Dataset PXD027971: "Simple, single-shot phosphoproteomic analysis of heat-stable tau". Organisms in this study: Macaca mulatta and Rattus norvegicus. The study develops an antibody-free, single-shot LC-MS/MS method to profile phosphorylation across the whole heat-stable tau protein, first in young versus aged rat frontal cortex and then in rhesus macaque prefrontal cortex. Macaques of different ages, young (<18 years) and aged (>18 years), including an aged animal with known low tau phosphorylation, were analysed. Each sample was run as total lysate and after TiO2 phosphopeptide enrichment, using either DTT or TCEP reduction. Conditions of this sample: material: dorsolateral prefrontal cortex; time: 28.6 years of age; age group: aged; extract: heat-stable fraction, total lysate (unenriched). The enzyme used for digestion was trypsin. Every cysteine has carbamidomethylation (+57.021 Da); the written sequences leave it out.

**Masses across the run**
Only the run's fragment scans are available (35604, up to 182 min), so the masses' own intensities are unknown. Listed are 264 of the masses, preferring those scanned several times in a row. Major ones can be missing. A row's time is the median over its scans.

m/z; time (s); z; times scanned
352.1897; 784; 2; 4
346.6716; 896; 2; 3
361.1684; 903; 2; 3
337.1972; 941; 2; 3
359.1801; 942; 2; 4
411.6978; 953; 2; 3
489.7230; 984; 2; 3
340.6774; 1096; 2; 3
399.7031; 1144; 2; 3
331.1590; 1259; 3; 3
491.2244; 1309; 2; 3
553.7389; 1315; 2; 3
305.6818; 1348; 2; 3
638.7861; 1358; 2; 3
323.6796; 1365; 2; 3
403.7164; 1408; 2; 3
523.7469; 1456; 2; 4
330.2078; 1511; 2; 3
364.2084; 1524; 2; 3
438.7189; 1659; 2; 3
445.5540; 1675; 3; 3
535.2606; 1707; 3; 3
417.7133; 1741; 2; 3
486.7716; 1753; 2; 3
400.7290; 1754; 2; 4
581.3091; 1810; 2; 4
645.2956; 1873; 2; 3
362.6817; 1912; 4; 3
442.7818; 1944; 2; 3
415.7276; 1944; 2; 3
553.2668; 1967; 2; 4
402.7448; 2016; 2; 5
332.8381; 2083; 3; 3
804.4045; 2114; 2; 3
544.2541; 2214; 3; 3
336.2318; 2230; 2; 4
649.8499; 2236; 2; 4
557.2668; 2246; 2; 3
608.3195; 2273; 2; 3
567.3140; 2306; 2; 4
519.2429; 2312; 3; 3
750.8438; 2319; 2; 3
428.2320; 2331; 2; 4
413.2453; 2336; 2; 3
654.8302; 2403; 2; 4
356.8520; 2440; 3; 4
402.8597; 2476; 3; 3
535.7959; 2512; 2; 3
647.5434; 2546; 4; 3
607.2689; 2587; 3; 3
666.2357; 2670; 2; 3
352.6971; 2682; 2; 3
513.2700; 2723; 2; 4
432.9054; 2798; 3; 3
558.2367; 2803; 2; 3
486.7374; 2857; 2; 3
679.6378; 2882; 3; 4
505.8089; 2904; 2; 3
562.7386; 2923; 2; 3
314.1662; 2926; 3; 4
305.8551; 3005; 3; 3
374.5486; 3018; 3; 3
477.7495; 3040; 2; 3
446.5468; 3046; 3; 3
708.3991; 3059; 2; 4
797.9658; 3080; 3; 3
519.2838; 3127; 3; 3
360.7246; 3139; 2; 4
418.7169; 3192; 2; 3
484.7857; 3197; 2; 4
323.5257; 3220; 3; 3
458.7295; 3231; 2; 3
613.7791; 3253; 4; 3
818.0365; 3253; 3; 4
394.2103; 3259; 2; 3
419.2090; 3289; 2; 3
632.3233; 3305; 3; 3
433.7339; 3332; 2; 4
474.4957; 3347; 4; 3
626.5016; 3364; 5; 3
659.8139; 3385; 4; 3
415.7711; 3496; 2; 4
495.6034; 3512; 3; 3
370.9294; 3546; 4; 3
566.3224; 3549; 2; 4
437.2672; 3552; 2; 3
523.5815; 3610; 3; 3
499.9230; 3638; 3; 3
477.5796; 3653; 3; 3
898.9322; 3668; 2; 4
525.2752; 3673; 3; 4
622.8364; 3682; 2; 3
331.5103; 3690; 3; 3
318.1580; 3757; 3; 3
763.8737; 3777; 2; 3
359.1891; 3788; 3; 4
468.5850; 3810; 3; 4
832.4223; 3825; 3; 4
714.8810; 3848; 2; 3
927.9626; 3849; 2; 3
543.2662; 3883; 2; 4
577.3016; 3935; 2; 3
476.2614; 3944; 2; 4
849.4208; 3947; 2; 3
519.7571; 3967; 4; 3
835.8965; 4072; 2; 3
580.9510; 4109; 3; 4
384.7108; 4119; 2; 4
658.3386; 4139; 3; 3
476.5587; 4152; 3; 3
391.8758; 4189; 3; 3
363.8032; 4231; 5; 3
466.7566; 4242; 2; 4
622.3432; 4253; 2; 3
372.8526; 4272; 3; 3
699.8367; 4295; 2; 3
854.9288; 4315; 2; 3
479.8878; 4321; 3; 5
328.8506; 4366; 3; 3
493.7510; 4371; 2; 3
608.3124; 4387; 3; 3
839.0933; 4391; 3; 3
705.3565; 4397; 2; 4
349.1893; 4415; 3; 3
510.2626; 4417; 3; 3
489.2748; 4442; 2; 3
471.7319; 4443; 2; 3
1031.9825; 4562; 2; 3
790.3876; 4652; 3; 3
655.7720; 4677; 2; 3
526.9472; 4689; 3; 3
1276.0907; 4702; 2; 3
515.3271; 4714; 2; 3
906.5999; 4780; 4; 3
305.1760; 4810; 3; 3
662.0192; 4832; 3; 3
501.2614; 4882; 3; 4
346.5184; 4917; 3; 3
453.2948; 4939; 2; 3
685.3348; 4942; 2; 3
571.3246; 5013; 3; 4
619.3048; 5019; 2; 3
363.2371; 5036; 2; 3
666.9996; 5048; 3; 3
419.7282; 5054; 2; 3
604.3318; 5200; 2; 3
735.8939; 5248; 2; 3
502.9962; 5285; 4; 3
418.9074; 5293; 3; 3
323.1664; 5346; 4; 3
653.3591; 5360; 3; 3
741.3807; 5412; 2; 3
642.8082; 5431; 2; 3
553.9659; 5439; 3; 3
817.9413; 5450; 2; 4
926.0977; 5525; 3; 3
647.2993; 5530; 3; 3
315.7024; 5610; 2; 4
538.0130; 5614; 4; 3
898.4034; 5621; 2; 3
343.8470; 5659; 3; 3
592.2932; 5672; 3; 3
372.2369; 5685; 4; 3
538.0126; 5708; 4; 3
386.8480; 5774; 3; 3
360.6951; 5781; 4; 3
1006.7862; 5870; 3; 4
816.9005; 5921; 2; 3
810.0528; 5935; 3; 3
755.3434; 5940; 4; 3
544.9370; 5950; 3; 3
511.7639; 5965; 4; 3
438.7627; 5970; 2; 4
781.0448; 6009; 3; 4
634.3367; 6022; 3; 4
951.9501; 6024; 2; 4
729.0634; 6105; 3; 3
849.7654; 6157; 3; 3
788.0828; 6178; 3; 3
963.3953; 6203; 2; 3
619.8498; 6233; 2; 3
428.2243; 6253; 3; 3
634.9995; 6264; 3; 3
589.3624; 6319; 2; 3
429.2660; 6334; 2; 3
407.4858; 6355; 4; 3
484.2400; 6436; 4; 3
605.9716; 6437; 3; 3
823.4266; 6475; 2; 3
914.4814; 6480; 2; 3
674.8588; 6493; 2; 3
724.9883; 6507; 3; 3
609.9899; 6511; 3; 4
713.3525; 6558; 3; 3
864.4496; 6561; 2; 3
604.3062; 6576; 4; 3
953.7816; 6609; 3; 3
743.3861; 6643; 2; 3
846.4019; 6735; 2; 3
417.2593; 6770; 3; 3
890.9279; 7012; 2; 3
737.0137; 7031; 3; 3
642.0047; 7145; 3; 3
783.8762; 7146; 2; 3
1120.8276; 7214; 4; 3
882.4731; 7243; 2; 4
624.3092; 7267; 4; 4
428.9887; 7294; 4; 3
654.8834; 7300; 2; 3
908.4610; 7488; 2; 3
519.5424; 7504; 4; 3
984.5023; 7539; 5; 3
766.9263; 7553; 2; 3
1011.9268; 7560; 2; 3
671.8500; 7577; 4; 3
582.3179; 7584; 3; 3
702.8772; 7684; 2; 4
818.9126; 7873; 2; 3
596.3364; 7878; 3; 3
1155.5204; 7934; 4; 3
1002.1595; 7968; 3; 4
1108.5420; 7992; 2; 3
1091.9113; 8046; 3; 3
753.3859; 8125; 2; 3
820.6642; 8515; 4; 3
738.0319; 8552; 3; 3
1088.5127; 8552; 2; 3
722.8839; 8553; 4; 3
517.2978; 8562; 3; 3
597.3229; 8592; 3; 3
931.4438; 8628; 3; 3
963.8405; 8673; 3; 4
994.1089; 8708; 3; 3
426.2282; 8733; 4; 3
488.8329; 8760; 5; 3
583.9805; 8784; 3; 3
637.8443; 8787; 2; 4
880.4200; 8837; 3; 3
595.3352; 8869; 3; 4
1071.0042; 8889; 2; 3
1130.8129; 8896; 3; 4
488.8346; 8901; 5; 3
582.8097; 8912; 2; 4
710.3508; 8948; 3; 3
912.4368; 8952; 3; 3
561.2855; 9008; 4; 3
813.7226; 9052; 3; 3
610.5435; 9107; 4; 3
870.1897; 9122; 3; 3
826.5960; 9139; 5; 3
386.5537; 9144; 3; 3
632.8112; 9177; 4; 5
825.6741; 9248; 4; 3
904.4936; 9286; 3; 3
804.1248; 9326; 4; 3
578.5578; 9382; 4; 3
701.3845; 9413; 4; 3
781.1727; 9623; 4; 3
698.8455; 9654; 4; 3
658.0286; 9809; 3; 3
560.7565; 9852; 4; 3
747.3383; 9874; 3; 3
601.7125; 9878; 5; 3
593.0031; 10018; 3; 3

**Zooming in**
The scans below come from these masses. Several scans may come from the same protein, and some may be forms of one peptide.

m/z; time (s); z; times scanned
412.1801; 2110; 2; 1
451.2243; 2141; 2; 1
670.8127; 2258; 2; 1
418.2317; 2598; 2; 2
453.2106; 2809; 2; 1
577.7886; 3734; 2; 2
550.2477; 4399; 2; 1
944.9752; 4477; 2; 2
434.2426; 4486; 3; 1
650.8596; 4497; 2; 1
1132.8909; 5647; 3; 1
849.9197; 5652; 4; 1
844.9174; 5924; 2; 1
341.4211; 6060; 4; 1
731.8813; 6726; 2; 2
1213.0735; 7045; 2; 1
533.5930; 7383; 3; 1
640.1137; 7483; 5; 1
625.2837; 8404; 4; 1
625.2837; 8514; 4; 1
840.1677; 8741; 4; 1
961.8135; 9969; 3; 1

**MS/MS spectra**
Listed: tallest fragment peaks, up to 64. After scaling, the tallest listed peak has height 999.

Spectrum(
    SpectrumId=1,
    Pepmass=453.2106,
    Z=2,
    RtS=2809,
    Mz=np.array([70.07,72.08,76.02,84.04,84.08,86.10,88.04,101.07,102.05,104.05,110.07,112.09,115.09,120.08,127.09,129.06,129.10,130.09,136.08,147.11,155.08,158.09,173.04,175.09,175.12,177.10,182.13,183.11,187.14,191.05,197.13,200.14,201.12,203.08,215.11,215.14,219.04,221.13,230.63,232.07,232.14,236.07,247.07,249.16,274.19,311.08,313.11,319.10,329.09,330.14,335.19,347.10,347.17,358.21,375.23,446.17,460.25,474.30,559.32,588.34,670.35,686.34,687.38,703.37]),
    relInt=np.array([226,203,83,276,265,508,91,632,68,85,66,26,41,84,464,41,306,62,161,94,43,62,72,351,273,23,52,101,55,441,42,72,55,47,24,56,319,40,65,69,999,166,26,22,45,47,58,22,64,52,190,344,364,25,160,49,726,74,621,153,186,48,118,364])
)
Peak assignments: y4 at 460.25, y5 at 559.32, b3 at 347.10, Imm-E-H2O at 84.04, y1 at 175.12, Imm-V at 72.08, a1 at 102.05, y4 2+ at 230.63, b3-H2O at 329.09, y1-NH3 at 158.09, b4 at 446.17, y2 at 274.19, Imm-R-NH3 at 112.09, a3 at 319.10
Sequences that fit:
1. [+42.0106]-SGCVGEVR (confidence 95%)

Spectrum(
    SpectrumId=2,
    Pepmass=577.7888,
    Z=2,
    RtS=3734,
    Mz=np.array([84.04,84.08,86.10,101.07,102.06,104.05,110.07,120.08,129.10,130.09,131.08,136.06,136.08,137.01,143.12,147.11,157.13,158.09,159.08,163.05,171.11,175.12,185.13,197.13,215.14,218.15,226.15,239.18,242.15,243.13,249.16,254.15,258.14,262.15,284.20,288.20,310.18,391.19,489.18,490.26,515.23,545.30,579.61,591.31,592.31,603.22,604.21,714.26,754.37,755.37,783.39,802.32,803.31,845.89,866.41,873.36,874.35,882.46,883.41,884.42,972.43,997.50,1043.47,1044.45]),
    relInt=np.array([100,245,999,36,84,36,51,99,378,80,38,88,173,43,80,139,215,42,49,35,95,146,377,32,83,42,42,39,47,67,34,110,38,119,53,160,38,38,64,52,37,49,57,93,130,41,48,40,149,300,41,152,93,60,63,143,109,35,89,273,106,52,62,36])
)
Peak assignments: Imm-L/I at 86.10, Imm-Y at 136.08, y6 at 754.37, y1 at 175.12, y2 at 262.15, b3-H2O at 254.15, Imm-E-H2O at 84.04, y5 at 591.31, y7 at 883.41, Imm-E at 102.06, y4 at 490.26, b2 at 159.08, y1-NH3 at 158.09, a2 at 131.08, y3 at 391.19
Sequences that fit:
1. GTIEYTVESR (confidence 99%)

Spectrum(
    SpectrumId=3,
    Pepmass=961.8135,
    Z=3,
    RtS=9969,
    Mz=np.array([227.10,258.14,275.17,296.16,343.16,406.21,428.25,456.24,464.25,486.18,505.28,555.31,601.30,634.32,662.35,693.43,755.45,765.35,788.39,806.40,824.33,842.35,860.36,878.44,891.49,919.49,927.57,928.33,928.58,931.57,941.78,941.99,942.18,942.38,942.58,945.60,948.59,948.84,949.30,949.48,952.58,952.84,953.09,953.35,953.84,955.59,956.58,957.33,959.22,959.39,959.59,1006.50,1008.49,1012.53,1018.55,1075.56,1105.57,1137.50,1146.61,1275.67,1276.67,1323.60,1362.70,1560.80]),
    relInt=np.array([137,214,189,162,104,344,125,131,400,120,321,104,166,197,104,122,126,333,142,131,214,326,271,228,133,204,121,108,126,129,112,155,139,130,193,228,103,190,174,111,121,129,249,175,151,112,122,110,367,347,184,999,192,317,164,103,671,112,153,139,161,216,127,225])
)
Peak assignments: y9 at 1006.50, y10 at 1105.57, int. PPTPA at 464.25, y3 at 406.21, y6 at 765.35, b9-H2O at 842.35, y4 at 505.28, y20 2+ at 1012.53, b9 at 860.36, y7 at 878.44, y15 at 1560.80, b14 at 1323.60, y2-NH3 at 258.14, y5 at 634.32, y2 at 275.17, int. TPP at 296.16, y12 M+1 at 1276.67, y12 at 1275.67, int. PE at 227.10, int. PTSGI at 456.24, y13 at 1362.70, b12-H2O at 1137.50, y8 at 949.48, int. PTSGIV at 555.31, int. PTSG at 343.16
Sequences that fit:
1. SVSDGPESTPPTPAPTSGIVGALMEVMQK (confidence 90%)

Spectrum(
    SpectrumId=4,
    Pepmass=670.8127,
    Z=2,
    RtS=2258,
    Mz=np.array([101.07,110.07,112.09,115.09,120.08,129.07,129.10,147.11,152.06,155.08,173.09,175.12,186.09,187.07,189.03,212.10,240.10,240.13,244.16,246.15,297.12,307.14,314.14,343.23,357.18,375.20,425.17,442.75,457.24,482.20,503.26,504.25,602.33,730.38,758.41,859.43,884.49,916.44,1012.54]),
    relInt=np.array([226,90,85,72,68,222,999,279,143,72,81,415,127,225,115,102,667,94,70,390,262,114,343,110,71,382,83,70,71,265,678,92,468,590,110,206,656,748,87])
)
Peak assignments: y8 at 916.44, y4 at 503.26, b2 at 240.10, y6 at 730.38, y5 at 602.33, y1 at 175.12, y2 at 246.15, y3 at 375.20, int. QGQ at 314.14, b5 at 482.20, b3 at 297.12, Imm-Q at 101.07, int. GE at 187.07, y7 at 859.43, int. QG at 186.09, a2 at 212.10, Imm-R-NH3 at 112.09, b4 at 425.17, y3-H2O at 357.18
Sequences that fit:
1. [-17.0265]-QQGQGEQVQEAR (confidence 99%)

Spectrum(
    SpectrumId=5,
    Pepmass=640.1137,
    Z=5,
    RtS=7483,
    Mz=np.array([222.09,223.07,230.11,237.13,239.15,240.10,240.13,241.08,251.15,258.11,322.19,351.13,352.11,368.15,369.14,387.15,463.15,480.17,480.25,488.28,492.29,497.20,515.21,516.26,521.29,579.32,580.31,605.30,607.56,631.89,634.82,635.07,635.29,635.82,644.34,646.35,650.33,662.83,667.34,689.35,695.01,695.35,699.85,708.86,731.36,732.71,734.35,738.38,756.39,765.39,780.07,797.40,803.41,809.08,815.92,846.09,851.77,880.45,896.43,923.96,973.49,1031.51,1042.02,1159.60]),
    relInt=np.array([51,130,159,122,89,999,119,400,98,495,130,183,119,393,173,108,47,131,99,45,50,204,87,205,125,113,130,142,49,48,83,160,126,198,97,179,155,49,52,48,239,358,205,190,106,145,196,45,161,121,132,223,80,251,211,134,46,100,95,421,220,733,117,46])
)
Peak assignments: b2-H2O at 240.10, y9 at 1031.51, b2 at 258.11, y16 2+ at 923.96, b2-NH3 at 241.08, b3-H2O at 368.15, y18 3+ M+1 at 695.35, y22 3+ at 809.08, y18 3+ at 695.01, y7 at 797.40, y17 2+ at 973.49, y14 2+ at 815.92, y12-H2O 2+ at 699.85, y9 2+ at 516.26, b4-H2O at 497.20, y11-NH3 2+ at 635.82, y12 2+ at 708.86, b3-NH3 at 369.14, y20 3+ at 756.39, a2 at 230.11, y6 at 650.33, y19 3+ at 732.71, y21 3+ at 780.07, int. AIH at 322.19, y10 2+ at 580.31, y5 at 521.29, int. HV at 237.13, y13 2+ at 765.39, y18 2+ at 1042.02, int. QEE at 387.15, y15 2+ at 880.45, int. IH at 251.15, y11 2+ at 644.34, b4 at 515.21, y10 at 1159.60, y23 3+ at 851.77
Sequences that fit:
1. EQQEEQSAAIHVSETLEQKPHFESSTVK (confidence 99%)

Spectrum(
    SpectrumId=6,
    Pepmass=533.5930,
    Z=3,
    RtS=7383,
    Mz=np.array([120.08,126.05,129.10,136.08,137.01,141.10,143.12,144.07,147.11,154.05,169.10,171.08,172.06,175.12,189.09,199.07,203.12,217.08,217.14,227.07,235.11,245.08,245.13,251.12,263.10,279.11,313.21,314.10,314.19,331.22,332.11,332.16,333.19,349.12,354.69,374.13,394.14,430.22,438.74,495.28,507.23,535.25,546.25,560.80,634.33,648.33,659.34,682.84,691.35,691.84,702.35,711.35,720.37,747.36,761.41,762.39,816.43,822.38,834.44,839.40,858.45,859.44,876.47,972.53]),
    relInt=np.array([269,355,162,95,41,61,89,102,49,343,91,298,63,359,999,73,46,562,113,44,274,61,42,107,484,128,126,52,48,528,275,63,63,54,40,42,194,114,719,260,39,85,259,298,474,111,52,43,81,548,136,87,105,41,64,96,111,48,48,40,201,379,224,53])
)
Peak assignments: a2 at 189.09, y7 2+ at 438.74, b2 at 217.08, y11 2+ at 691.84, y2 at 331.22, int. DF at 263.10, y10 2+ at 634.33, y7-NH3 at 859.44, y1 at 175.12, y9 2+ at 560.80, b3 at 332.11, int. AY at 235.11, Imm-F at 120.08, y8 2+ at 495.28, int. PAYVD at 546.25, y7 at 876.47, y7-H2O at 858.45, int. DFM at 394.14, int. PAYVDR at 702.35, int. FM at 279.11, y2-H2O at 313.21, y7-NH3 2+ at 430.22, int. ML-CO at 217.14, int. FM-CO at 251.12, y6-NH3 at 762.39, Imm-Y at 136.08, int. PA at 169.10, y5-NH3 at 691.35, b2-H2O at 199.07, y6-H2O at 761.41, int. PAY at 332.16, int. ED at 245.08, int. PA-CO at 141.10, y8-NH3 at 972.53, b3-H2O at 314.10, y2-NH3 at 314.19, int. ED-H2O at 227.07, y11-H2O 2+ at 682.84, int. ML at 245.13, y12-H2O 2+ at 747.36, y5 2+ at 354.69, int. DFML at 507.23
Sequences that fit:
1. SEDFMLPAYVDRR (confidence 99%)

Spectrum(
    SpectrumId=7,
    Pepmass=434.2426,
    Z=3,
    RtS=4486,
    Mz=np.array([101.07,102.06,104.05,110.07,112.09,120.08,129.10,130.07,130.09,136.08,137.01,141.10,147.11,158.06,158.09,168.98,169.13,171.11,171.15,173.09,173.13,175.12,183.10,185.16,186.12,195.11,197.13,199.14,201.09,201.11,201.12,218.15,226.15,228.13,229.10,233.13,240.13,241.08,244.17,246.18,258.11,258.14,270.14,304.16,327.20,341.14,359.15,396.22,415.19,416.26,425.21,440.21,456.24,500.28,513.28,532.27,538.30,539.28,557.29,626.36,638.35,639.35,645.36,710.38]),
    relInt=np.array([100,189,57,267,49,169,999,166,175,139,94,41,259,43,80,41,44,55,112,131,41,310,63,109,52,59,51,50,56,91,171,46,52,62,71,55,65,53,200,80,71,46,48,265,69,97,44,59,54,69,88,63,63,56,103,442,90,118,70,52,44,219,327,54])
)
Peak assignments: y4 at 532.27, y5 at 645.36, y1 at 175.12, y2 at 304.16, Imm-E at 102.06, b5-H2O at 539.28, a2 at 171.15, Imm-Q at 101.07, int. QET-H2O at 341.14, y1-NH3 at 158.09, b5 at 557.29, b3 at 327.20, b4 at 456.24, y3-H2O at 415.19, b2 at 199.14, Imm-R-NH3 at 112.09, int. QET at 359.15, b6-H2O at 638.35
Sequences that fit:
1. VVQETVLVEER (confidence 99%)

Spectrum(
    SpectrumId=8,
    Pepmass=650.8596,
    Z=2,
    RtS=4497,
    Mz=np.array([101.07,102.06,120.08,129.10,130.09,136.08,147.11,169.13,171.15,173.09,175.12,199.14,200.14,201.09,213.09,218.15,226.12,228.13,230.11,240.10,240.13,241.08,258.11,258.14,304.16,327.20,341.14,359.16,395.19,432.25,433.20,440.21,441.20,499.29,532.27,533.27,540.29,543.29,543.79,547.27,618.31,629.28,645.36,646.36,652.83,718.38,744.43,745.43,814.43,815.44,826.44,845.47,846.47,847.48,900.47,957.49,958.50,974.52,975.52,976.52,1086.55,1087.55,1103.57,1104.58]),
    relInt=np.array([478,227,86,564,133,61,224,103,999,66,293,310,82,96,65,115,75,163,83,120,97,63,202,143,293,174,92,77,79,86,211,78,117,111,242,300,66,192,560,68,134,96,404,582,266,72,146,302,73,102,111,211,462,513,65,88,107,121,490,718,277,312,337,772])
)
Same neutral mass as scan 7, in a different charge state and at about the same time. Recurring here: that scan's b2, b3, y1, y2, y4 and y5.
Peak assignments: a2 at 171.15, Imm-Q at 101.07, y5 at 645.36, b2 at 199.14, y1 at 175.12, y2 at 304.16, y4 at 532.27, Imm-E at 102.06, y7 at 845.47, y3 at 433.20, b3 at 327.20, y6 at 744.43, y8 at 974.52, int. QET-H2O at 341.14, y8-NH3 at 957.49, int. QET at 359.16
Sequences that fit:
1. VVQETVLVEER (confidence 99%)

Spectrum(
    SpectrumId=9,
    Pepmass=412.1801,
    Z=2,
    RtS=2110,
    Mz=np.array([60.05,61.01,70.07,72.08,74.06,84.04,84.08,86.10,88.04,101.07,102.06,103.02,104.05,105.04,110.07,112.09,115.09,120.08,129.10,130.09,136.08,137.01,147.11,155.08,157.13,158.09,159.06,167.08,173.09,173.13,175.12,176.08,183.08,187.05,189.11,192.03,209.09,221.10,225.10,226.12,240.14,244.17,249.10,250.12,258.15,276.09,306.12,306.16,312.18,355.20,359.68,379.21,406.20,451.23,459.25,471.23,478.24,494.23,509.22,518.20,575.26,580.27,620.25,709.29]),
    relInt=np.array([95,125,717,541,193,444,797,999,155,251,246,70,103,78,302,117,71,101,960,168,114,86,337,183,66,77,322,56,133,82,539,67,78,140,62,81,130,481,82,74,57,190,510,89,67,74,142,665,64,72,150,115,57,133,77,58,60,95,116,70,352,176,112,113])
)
Peak assignments: Imm-P at 70.07, y2 at 306.16, y1 at 175.12, b2 at 249.10, a2 at 221.10, a1 at 84.04, y5 at 575.26, Imm-H at 110.07, Imm-Q at 101.07, Imm-D at 88.04, b3 at 306.12, Imm-R-NH3 at 112.09, Imm-M at 104.05, y1-NH3 at 158.09, b5 at 518.20
Sequences that fit:
1. [-17.0265]-QHGPDMR (confidence 95%)

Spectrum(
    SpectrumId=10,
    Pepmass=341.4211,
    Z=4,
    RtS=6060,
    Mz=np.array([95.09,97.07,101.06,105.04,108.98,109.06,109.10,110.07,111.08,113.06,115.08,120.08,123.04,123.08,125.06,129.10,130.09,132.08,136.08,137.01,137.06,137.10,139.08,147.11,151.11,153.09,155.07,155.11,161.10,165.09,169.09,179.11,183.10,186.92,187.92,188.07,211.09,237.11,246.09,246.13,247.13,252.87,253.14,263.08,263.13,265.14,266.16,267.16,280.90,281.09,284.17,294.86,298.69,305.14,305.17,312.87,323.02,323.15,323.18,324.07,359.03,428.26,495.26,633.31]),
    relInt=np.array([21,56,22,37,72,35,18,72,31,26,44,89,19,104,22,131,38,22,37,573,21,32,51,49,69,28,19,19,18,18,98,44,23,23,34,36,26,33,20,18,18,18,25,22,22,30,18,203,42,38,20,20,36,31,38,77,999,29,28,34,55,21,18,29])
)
Peak assignments: y1-H2O at 129.10, Imm-H at 110.07, y1 at 147.11, y1-NH3 at 130.09, Imm-Y at 136.08, y4 at 633.31, y2 at 284.17, y2-H2O at 266.16, y7 2+ at 495.26
Sequences that fit:
1. VNCLDKYWHK (confidence 90%)

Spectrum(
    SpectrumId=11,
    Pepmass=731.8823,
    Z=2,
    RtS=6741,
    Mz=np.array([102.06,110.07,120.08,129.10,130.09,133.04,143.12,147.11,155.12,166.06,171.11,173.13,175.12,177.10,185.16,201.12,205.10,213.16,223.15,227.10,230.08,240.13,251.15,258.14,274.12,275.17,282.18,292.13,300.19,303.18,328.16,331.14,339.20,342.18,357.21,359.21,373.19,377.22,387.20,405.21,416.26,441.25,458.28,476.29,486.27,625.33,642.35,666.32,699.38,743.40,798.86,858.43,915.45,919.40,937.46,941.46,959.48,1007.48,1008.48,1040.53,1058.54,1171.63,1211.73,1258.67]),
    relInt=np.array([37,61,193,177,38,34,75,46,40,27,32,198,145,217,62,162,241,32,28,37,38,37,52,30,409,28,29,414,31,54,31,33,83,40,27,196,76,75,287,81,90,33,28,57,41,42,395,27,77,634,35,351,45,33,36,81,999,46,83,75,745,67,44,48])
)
Peak assignments: y8 at 959.48, y9 at 1058.54, y6 at 743.40, b3 at 292.13, b3-H2O at 274.12, y5 at 642.35, y7 at 858.43, b4-H2O at 387.20, b2 at 205.10, a2 at 177.10, int. SI-CO at 173.13, Imm-F at 120.08, int. SI at 201.12, y1 at 175.12, y3 at 416.26, y8-H2O at 941.46, b4 at 405.21, y9-H2O at 1040.53, a4 at 377.22, y10 at 1171.63, int. IV-CO at 185.16, y2 at 303.18, y11 at 1258.67, y5-NH3 at 625.33, b5-H2O at 486.27, int. PE at 227.10, Imm-E at 102.06, int. IV at 213.16, int. SIV at 300.19, int. SIV-H2O at 282.18
Sequences that fit:
1. GFSIVTDTPELQR (confidence 99%)

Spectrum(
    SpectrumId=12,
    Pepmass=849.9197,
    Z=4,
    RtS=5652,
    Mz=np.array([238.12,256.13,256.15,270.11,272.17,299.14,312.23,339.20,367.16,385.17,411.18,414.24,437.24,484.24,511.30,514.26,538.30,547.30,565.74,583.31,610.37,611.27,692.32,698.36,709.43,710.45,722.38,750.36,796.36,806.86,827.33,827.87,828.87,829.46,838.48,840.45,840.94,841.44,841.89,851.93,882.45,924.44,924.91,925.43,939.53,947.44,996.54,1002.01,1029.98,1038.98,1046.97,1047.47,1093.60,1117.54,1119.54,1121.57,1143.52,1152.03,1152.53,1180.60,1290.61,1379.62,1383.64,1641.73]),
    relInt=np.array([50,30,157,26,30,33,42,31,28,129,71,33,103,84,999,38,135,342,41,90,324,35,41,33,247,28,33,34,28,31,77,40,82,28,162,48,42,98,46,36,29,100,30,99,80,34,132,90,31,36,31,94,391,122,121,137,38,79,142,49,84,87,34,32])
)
Peak assignments: y5 at 511.30, y11 at 1093.60, y11 2+ at 547.30, y6 at 610.37, y7 at 709.43, y8 at 838.48, y5 2+ at 256.15, b22 2+ M+1 at 1152.53, y11-H2O 2+ at 538.30, y10 at 996.54, int. EPGT at 385.17, b4 at 437.24, b10-NH3 at 1047.47, int. PGTEVV at 583.31, b13 at 1379.62, int. PGTEV at 484.24, y9 at 939.53, b22 2+ at 1152.03, int. PEPS at 411.18, int. PGT-H2O at 238.12, b22-NH3 2+ at 1143.52, b20 2+ at 1038.98, b7 at 750.36, y4 at 414.24, b20-H2O 2+ at 1029.98, int. VPAA at 339.20, int. PGT at 256.13, y2 at 272.17
Sequences that fit:
1. PLPEPSEQEGESVKAGQEPSPEPGTEVVPAAPR via the M+1 peak (confidence 85%)

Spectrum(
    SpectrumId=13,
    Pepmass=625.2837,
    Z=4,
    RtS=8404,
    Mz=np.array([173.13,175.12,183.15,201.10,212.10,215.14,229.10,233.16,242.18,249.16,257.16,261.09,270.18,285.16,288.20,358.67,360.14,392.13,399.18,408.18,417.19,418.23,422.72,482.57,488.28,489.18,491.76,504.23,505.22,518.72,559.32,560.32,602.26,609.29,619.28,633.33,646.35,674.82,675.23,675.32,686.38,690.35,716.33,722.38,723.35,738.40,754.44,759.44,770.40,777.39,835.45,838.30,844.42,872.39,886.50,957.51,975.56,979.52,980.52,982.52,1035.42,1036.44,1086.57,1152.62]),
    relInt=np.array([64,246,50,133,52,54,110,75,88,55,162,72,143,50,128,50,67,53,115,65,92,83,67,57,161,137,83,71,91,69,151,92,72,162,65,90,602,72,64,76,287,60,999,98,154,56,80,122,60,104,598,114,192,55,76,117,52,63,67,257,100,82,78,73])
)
Peak assignments: y7 at 716.33, y1 at 175.12, y8 at 844.42, y11 2+ at 609.29, y13 2+ at 723.35, int. PMME at 489.18, y9 at 957.51, b8-H2O at 1035.42, y10 at 1086.57, y12 2+ M+1 at 675.32, y12 2+ at 674.82, y6-NH3 at 602.26, y8 2+ at 422.72, int. PMM at 360.14, y6 at 619.28, y13 3+ at 482.57, b7 at 872.39, int. MME at 392.13, y7 2+ at 358.67
Sequences that fit:
1. ICANHYIT[+79.9663]PMMELKPNAGSDR (confidence 55%)
2. ICANHY[+79.9663]ITPMMELKPNAGSDR (confidence 45%)
The fragments leave the site open.

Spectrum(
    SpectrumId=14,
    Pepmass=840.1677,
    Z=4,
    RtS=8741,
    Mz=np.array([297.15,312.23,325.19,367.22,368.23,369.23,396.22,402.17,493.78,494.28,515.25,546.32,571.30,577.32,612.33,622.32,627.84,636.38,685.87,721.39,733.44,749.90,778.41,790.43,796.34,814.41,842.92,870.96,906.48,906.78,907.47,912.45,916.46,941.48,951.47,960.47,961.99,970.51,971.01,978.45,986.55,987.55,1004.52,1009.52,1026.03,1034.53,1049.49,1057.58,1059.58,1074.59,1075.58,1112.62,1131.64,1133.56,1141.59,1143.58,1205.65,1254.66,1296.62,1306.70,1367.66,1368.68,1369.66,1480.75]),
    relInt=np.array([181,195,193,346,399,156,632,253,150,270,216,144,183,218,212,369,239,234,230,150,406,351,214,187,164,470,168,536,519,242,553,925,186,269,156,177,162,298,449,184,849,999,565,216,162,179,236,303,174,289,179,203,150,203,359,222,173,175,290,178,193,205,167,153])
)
Peak assignments: y25 3+ at 912.45, b5 at 396.22, y16 2+ at 870.96, y17 2+ at 906.48, y15 2+ at 814.41, y18 2+ M+1 at 971.01, a5 at 368.23, b7 at 622.32, y14 2+ at 749.90, y18 2+ at 970.51, y13 2+ at 685.87, y12 2+ at 612.33, int. GAPV at 325.19, b4 at 297.15, y19 2+ at 1034.53, y12-H2O at 1205.65, y19-NH3 2+ at 1026.03, y18-NH3 2+ at 961.99
Sequences that fit:
1. AGAPVPEPPSEEQQQALEQFASAAAHSTPVRR via the M+1 peak (confidence 35%)
2. AGAPVPEPPSEEQ[+0.9840]QQALEQFASAAAHSTPVRR (confidence 30%)
3. AGAPVPEPPSEEQQ[+0.9840]QALEQFASAAAHSTPVRR (confidence 10%)
4. AGAPVPEPPSEEQQQ[+0.9840]ALEQFASAAAHSTPVRR (confidence 5%)

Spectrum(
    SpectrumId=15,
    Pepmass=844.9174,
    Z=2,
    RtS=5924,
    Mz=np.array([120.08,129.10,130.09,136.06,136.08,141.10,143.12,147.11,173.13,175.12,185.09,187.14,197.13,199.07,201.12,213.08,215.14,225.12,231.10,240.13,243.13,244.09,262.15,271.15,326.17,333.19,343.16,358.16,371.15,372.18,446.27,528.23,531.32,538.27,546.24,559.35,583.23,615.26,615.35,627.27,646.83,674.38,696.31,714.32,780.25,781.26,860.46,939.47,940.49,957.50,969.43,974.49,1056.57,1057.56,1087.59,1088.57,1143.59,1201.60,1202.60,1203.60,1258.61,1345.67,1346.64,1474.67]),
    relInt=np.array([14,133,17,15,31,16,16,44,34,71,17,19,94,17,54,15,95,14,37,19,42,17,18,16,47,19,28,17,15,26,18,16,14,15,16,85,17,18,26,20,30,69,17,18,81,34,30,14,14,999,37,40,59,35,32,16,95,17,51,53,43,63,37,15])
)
Peak assignments: y9 at 957.50, y11 at 1143.59, b2 at 215.14, b2-H2O at 197.13, y5 at 559.35, y1 at 175.12, y6 at 674.38, y13 at 1345.67, y10 at 1056.57, b3-H2O at 326.17, y12 at 1258.61, int. TE at 231.10, y8 at 860.46, a2 at 187.14, y3 at 333.19, y2 at 262.15, b6-H2O at 615.26, y4 at 446.27, b7-H2O at 714.32, b5-H2O at 528.23, b5 at 546.24, int. TE-H2O at 213.08, y14 at 1474.67, y9-H2O at 939.47
Sequences that fit:
1. LTESDSVPADDILASR (confidence 99%)

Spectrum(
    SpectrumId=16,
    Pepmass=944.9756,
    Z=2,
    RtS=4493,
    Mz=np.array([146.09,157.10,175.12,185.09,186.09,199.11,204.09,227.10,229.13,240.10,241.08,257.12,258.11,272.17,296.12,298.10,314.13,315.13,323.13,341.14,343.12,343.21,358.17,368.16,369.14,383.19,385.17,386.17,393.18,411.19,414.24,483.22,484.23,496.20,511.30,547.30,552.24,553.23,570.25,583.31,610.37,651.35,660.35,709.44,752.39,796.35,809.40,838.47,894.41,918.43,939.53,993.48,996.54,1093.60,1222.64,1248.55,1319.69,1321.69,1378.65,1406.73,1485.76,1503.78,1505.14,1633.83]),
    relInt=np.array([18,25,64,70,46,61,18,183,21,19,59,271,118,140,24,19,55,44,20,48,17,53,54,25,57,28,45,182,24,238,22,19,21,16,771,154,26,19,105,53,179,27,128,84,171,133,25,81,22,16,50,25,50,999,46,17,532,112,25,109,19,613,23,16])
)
Peak assignments: y11 at 1093.60, y5 at 511.30, y15 at 1503.78, y13 at 1319.69, b3 at 257.12, int. EPSP at 411.19, int. EP at 227.10, b4 at 386.17, y6 at 610.37, y15 2+ at 752.39, y11 2+ at 547.30, y2 at 272.17, b8 at 796.35, y13 2+ at 660.35, int. QE at 258.11, y14 at 1406.73, b6 at 570.25, y7 at 709.44, y8 at 838.47, int. PS at 185.09, y1 at 175.12, int. EP-CO at 199.11, b4-NH3 at 369.14, int. EPS at 314.13, a4 at 358.17, y3 at 343.21, int. PGTEVV at 583.31, y9 at 939.53, y10 at 996.54, y12 at 1222.64, int. GQ at 186.09, int. EPGT at 385.17, int. GQE at 315.13, y13-H2O 2+ at 651.35, b6-H2O at 552.24, int. PS-CO at 157.10, b14 at 1378.65, b4-H2O at 368.16, int. EPS-H2O at 296.12, y4 at 414.24, a3 at 229.13, b3-NH3 at 240.10, b6-NH3 at 553.23, b5 at 483.22, y15-H2O at 1485.76
Sequences that fit:
1. AGQEPSPEPGTEVVPAAPR (confidence 99%)

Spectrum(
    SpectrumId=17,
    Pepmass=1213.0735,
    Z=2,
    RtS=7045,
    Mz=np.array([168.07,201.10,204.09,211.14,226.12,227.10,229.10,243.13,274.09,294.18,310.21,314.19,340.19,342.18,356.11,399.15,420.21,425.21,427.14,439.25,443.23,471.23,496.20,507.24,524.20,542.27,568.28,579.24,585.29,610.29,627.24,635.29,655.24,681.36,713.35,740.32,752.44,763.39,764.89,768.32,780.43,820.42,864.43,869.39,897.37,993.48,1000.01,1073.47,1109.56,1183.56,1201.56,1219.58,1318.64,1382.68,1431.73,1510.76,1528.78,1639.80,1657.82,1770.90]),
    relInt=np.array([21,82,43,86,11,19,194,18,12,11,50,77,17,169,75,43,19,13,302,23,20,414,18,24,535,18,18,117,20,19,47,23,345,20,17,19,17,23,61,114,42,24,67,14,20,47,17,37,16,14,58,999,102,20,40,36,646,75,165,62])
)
Peak assignments: y11 at 1219.58, y14 at 1528.78, b5 at 524.20, int. PMIE at 471.23, b6 at 655.24, b4 at 427.14, int. PM at 229.10, int. PMI at 342.18, y15 at 1657.82, b7 at 768.32, y12 at 1318.64, int. PL at 211.14, int. PM-CO at 201.10, y15-H2O at 1639.80, b3 at 356.11, y8 at 864.43, y16 at 1770.90, y14 2+ at 764.89, y11-H2O at 1201.56, int. PLV at 310.21, y9 at 993.48, a6 at 627.24, a4 at 399.15, y13 at 1431.73, y14-H2O at 1510.76, y15-H2O 2+ at 820.42, y5 at 507.24, y6 at 635.29, int. EPLV at 439.25, y7 at 763.39, b8 at 897.37, int. PEETK at 585.29, int. PMIEPL at 681.36, y11 2+ at 610.29, a7 at 740.32, y4 at 420.21, int. EP at 227.10, int. IE at 243.13, int. PMIEP at 568.28, a5 at 496.20, int. IEP at 340.19, int. PEETKQ at 713.35, y18 2+ at 1000.01
Sequences that fit:
1. [-17.0265]-QEDAPMIEPLVPEETKQSSGEK (confidence 99%)

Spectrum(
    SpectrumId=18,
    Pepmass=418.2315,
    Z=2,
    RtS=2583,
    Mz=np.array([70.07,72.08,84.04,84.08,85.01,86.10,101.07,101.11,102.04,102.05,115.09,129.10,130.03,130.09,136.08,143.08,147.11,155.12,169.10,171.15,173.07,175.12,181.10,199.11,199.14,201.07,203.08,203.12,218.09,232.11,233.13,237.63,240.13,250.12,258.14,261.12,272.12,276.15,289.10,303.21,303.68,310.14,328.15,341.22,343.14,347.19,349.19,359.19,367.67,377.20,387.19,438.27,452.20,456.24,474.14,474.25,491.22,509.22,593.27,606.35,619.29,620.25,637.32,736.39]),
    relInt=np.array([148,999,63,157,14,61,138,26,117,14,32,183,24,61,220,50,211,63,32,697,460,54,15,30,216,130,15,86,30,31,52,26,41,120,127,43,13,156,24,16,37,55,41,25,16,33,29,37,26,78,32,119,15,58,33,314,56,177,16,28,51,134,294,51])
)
Peak assignments: Imm-V at 72.08, a2 at 171.15, y4 at 474.25, y5 at 637.32, Imm-Y at 136.08, b2 at 199.14, y1 at 147.11, y1-H2O at 129.10, Imm-K-NH3 at 84.08, y2 at 276.15, Imm-P at 70.07, y2-H2O at 258.14, y3 at 377.20, Imm-E-H2O at 84.04, y1-NH3 at 130.09, y4-H2O at 456.24, int. YPTE at 491.22, int. PTE-H2O at 310.14, int. YP-CO at 233.13, y6 at 736.39, int. YP at 261.12, int. PTE at 328.15, y3-H2O at 359.19, int. PT at 199.11, Imm-K at 101.11, y4 2+ at 237.63, int. PT-H2O at 181.10, Imm-E at 102.05
Sequences that fit:
1. VVYPTEK (confidence 99%)

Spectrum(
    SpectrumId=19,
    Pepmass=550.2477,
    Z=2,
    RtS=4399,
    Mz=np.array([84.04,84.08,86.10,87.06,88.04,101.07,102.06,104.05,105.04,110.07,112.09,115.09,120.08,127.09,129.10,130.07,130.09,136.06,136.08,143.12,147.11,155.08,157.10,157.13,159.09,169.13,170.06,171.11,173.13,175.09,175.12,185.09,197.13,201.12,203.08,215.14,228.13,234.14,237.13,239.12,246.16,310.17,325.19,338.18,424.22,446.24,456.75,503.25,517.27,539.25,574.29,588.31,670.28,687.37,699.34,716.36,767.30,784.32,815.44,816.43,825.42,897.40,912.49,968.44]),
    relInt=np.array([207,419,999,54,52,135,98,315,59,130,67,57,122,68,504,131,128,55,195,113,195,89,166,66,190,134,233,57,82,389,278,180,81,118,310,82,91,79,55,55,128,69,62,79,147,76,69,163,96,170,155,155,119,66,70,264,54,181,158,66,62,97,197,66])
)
Peak assignments: Imm-L/I at 86.10, y1-H2O at 129.10, Imm-K-NH3 at 84.08, a2 at 175.09, Imm-M at 104.05, b2 at 203.08, Imm-Y at 136.08, y1 at 147.11, y6 at 784.32, y4 at 539.25, y3 at 424.22, y1-NH3 at 130.09, y5 at 670.28, y7 at 897.40, y2 at 310.17, y8 at 968.44, y6-NH3 at 767.30, Imm-N at 87.06
Sequences that fit:
1. MALNMN[+0.9840]NYK (confidence 90%)
2. MALNMNN[+0.9840]YK (confidence 5%)
The fragments leave the site open.

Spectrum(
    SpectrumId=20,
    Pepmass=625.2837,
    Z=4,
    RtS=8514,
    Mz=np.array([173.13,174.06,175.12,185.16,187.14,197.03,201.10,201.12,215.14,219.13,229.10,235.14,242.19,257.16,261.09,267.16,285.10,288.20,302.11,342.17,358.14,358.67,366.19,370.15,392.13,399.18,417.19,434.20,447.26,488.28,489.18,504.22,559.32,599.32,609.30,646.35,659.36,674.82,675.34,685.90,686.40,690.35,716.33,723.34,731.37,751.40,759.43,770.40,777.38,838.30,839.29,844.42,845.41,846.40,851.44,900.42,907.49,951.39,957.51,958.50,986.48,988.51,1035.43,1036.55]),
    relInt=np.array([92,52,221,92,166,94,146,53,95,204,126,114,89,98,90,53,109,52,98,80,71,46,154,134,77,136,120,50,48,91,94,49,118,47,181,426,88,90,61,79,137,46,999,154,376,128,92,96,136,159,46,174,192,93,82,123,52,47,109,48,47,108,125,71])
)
Peak assignments: y7 at 716.33, y1 at 175.12, y11 2+ at 609.30, y8 at 844.42, y13 2+ at 723.34, y9 at 957.51, int. PMME at 489.18, y12 2+ at 674.82, int. MME at 392.13, y4 at 434.20, b6 at 839.29, y7 2+ at 358.67
Sequences that fit:
1. ICANHY[+79.9663]ITPMMELKPNAGSDR (confidence 65%)
2. ICANHYIT[+79.9663]PMMELKPNAGSDR (confidence 25%)
The fragments leave the site open.

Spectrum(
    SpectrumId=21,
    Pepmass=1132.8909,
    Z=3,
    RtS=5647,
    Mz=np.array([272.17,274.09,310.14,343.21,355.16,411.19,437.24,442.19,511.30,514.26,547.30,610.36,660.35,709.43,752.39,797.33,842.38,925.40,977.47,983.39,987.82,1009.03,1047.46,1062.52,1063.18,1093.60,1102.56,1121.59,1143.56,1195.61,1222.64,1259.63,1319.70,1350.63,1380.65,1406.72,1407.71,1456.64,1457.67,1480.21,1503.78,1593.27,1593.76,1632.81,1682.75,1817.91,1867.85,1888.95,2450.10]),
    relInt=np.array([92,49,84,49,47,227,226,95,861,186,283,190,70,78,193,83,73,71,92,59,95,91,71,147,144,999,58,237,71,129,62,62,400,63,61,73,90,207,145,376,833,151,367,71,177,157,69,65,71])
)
Peak assignments: y11 at 1093.60, y5 at 511.30, y15 at 1503.78, y13 at 1319.70, y29 2+ at 1480.21, y31 2+ M+1 at 1593.76, y11 2+ at 547.30, int. PEPS at 411.19, b4 at 437.24, y15 2+ at 752.39, y6 at 610.36, y18 at 1817.91, y31 2+ at 1593.27, int. PSEQ at 442.19, y2 at 272.17, y20 2+ at 1009.03, y14 M+1 at 1407.71, y7 at 709.43, y14 at 1406.72, y16 at 1632.81, b10-NH3 at 1047.46, y13 2+ at 660.35, y19 at 1888.95, y12 at 1222.64, y25 2+ at 1259.63, y3 at 343.21, int. QEP at 355.16
Sequences that fit:
1. PLPEPSEQEGESVKAGQEPSPEPGTEVVPAAPR via the M+1 peak (confidence 98%)

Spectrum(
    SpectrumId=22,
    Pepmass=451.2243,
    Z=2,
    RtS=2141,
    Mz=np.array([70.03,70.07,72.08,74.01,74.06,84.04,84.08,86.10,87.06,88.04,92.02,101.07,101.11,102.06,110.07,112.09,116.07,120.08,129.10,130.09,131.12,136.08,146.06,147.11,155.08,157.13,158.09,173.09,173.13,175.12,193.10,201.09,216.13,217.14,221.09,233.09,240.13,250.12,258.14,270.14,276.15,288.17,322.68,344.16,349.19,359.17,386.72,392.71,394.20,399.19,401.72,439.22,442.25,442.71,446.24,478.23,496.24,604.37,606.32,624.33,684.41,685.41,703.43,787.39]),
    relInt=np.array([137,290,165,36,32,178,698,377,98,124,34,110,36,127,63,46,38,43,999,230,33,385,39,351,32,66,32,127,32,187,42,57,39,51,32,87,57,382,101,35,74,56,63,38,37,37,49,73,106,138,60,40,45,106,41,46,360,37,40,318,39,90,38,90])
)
Peak assignments: y1-H2O at 129.10, Imm-K-NH3 at 84.08, Imm-Y at 136.08, a2 at 250.12, y4 at 496.24, y1 at 147.11, y5 at 624.33, y1-NH3 at 130.09, Imm-E-H2O at 84.04, Imm-E at 102.06, y6 2+ at 394.20, parent-NH3 2+ at 442.71, y2-H2O at 258.14, a1 at 87.06, y6 at 787.39, y2 at 276.15, y4-H2O at 478.23, y3 at 439.22, y5-H2O at 606.32, int. YKG at 349.19, Imm-K at 101.11
Sequences that fit:
1. NYKGYEK (confidence 99%)

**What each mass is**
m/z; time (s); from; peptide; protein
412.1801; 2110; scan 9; [-17.0265]-QHGPDMR; a variant or close relative of ABLIM1
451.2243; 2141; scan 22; NYKGYEK; NEBL
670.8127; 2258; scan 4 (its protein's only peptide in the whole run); [-17.0265]-QQGQGEQVQEAR; ANK1 (rests on one peptide)
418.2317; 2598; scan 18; VVYPTEK; NEBL
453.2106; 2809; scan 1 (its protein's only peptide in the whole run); [+42.0106]-SGCVGEVR; Uncharacterized protein (A0A5F8AB57) (rests on one peptide)
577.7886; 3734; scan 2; GTIEYTVESR; Oxidation resistance protein 1 (A0A8J8Y6V7)
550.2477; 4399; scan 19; MALNMN[+0.9840]NYK (site uncertain); NEBL
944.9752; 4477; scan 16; AGQEPSPEPGTEVVPAAPR; FLYWCH2
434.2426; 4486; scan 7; VVQETVLVEER; 4.1B (A0A8J8YRG2)
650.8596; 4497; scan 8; VVQETVLVEER; 4.1B (A0A8J8YRG2)
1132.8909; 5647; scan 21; PLPEPSEQEGESVKAGQEPSPEPGTEVVPAAPR via the M+1 peak; FLYWCH2
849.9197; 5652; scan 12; PLPEPSEQEGESVKAGQEPSPEPGTEVVPAAPR via the M+1 peak; FLYWCH2
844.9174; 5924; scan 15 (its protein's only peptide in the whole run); LTESDSVPADDILASR; LMTK2 (rests on one peptide)
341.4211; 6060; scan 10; VNCLDKYWHK; NEBL
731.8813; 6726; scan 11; GFSIVTDTPELQR; NEBL
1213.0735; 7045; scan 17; [-17.0265]-QEDAPMIEPLVPEETKQSSGEK; 4.1B (A0A8J8YRG2)
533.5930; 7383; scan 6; SEDFMLPAYVDRR; COX4I1
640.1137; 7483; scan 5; EQQEEQSAAIHVSETLEQKPHFESSTVK; 4.1B (A0A8J8YRG2)
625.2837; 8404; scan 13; ICANHYIT[+79.9663]PMMELKPNAGSDR (site uncertain); RANBP1
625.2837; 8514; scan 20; ICANHY[+79.9663]ITPMMELKPNAGSDR (site uncertain); RANBP1
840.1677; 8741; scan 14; AGAPVPEPPSEEQQQALEQFASAAAHSTPVRR via the M+1 peak (modification uncertain); 4.1B (A0A8J8YRG2)
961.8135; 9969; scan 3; SVSDGPESTPPTPAPTSGIVGALMEVMQK; WASL

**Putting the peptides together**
- Scans 5, 7, 8, 14 and 17: 4 peptides of 4.1B (EGK_09544, A0A8J8YRG2). These scans cover residues 29-60, 770-791, 851-861 and 925-952 of its 1087 residues.
- Scans 10, 11, 18, 19 and 22: 5 peptides of LIM and SH3 domain protein 1 (NEBL, A0A1D5RAK7). These scans cover residues 11-27, 37-49 and 97-109 of its 303 residues.
- Scans 12, 16 and 21: 2 peptides of FLYWCH family member 2 (FLYWCH2, A0A5F8ALW1). These scans cover residues 2-34 of its 245 residues.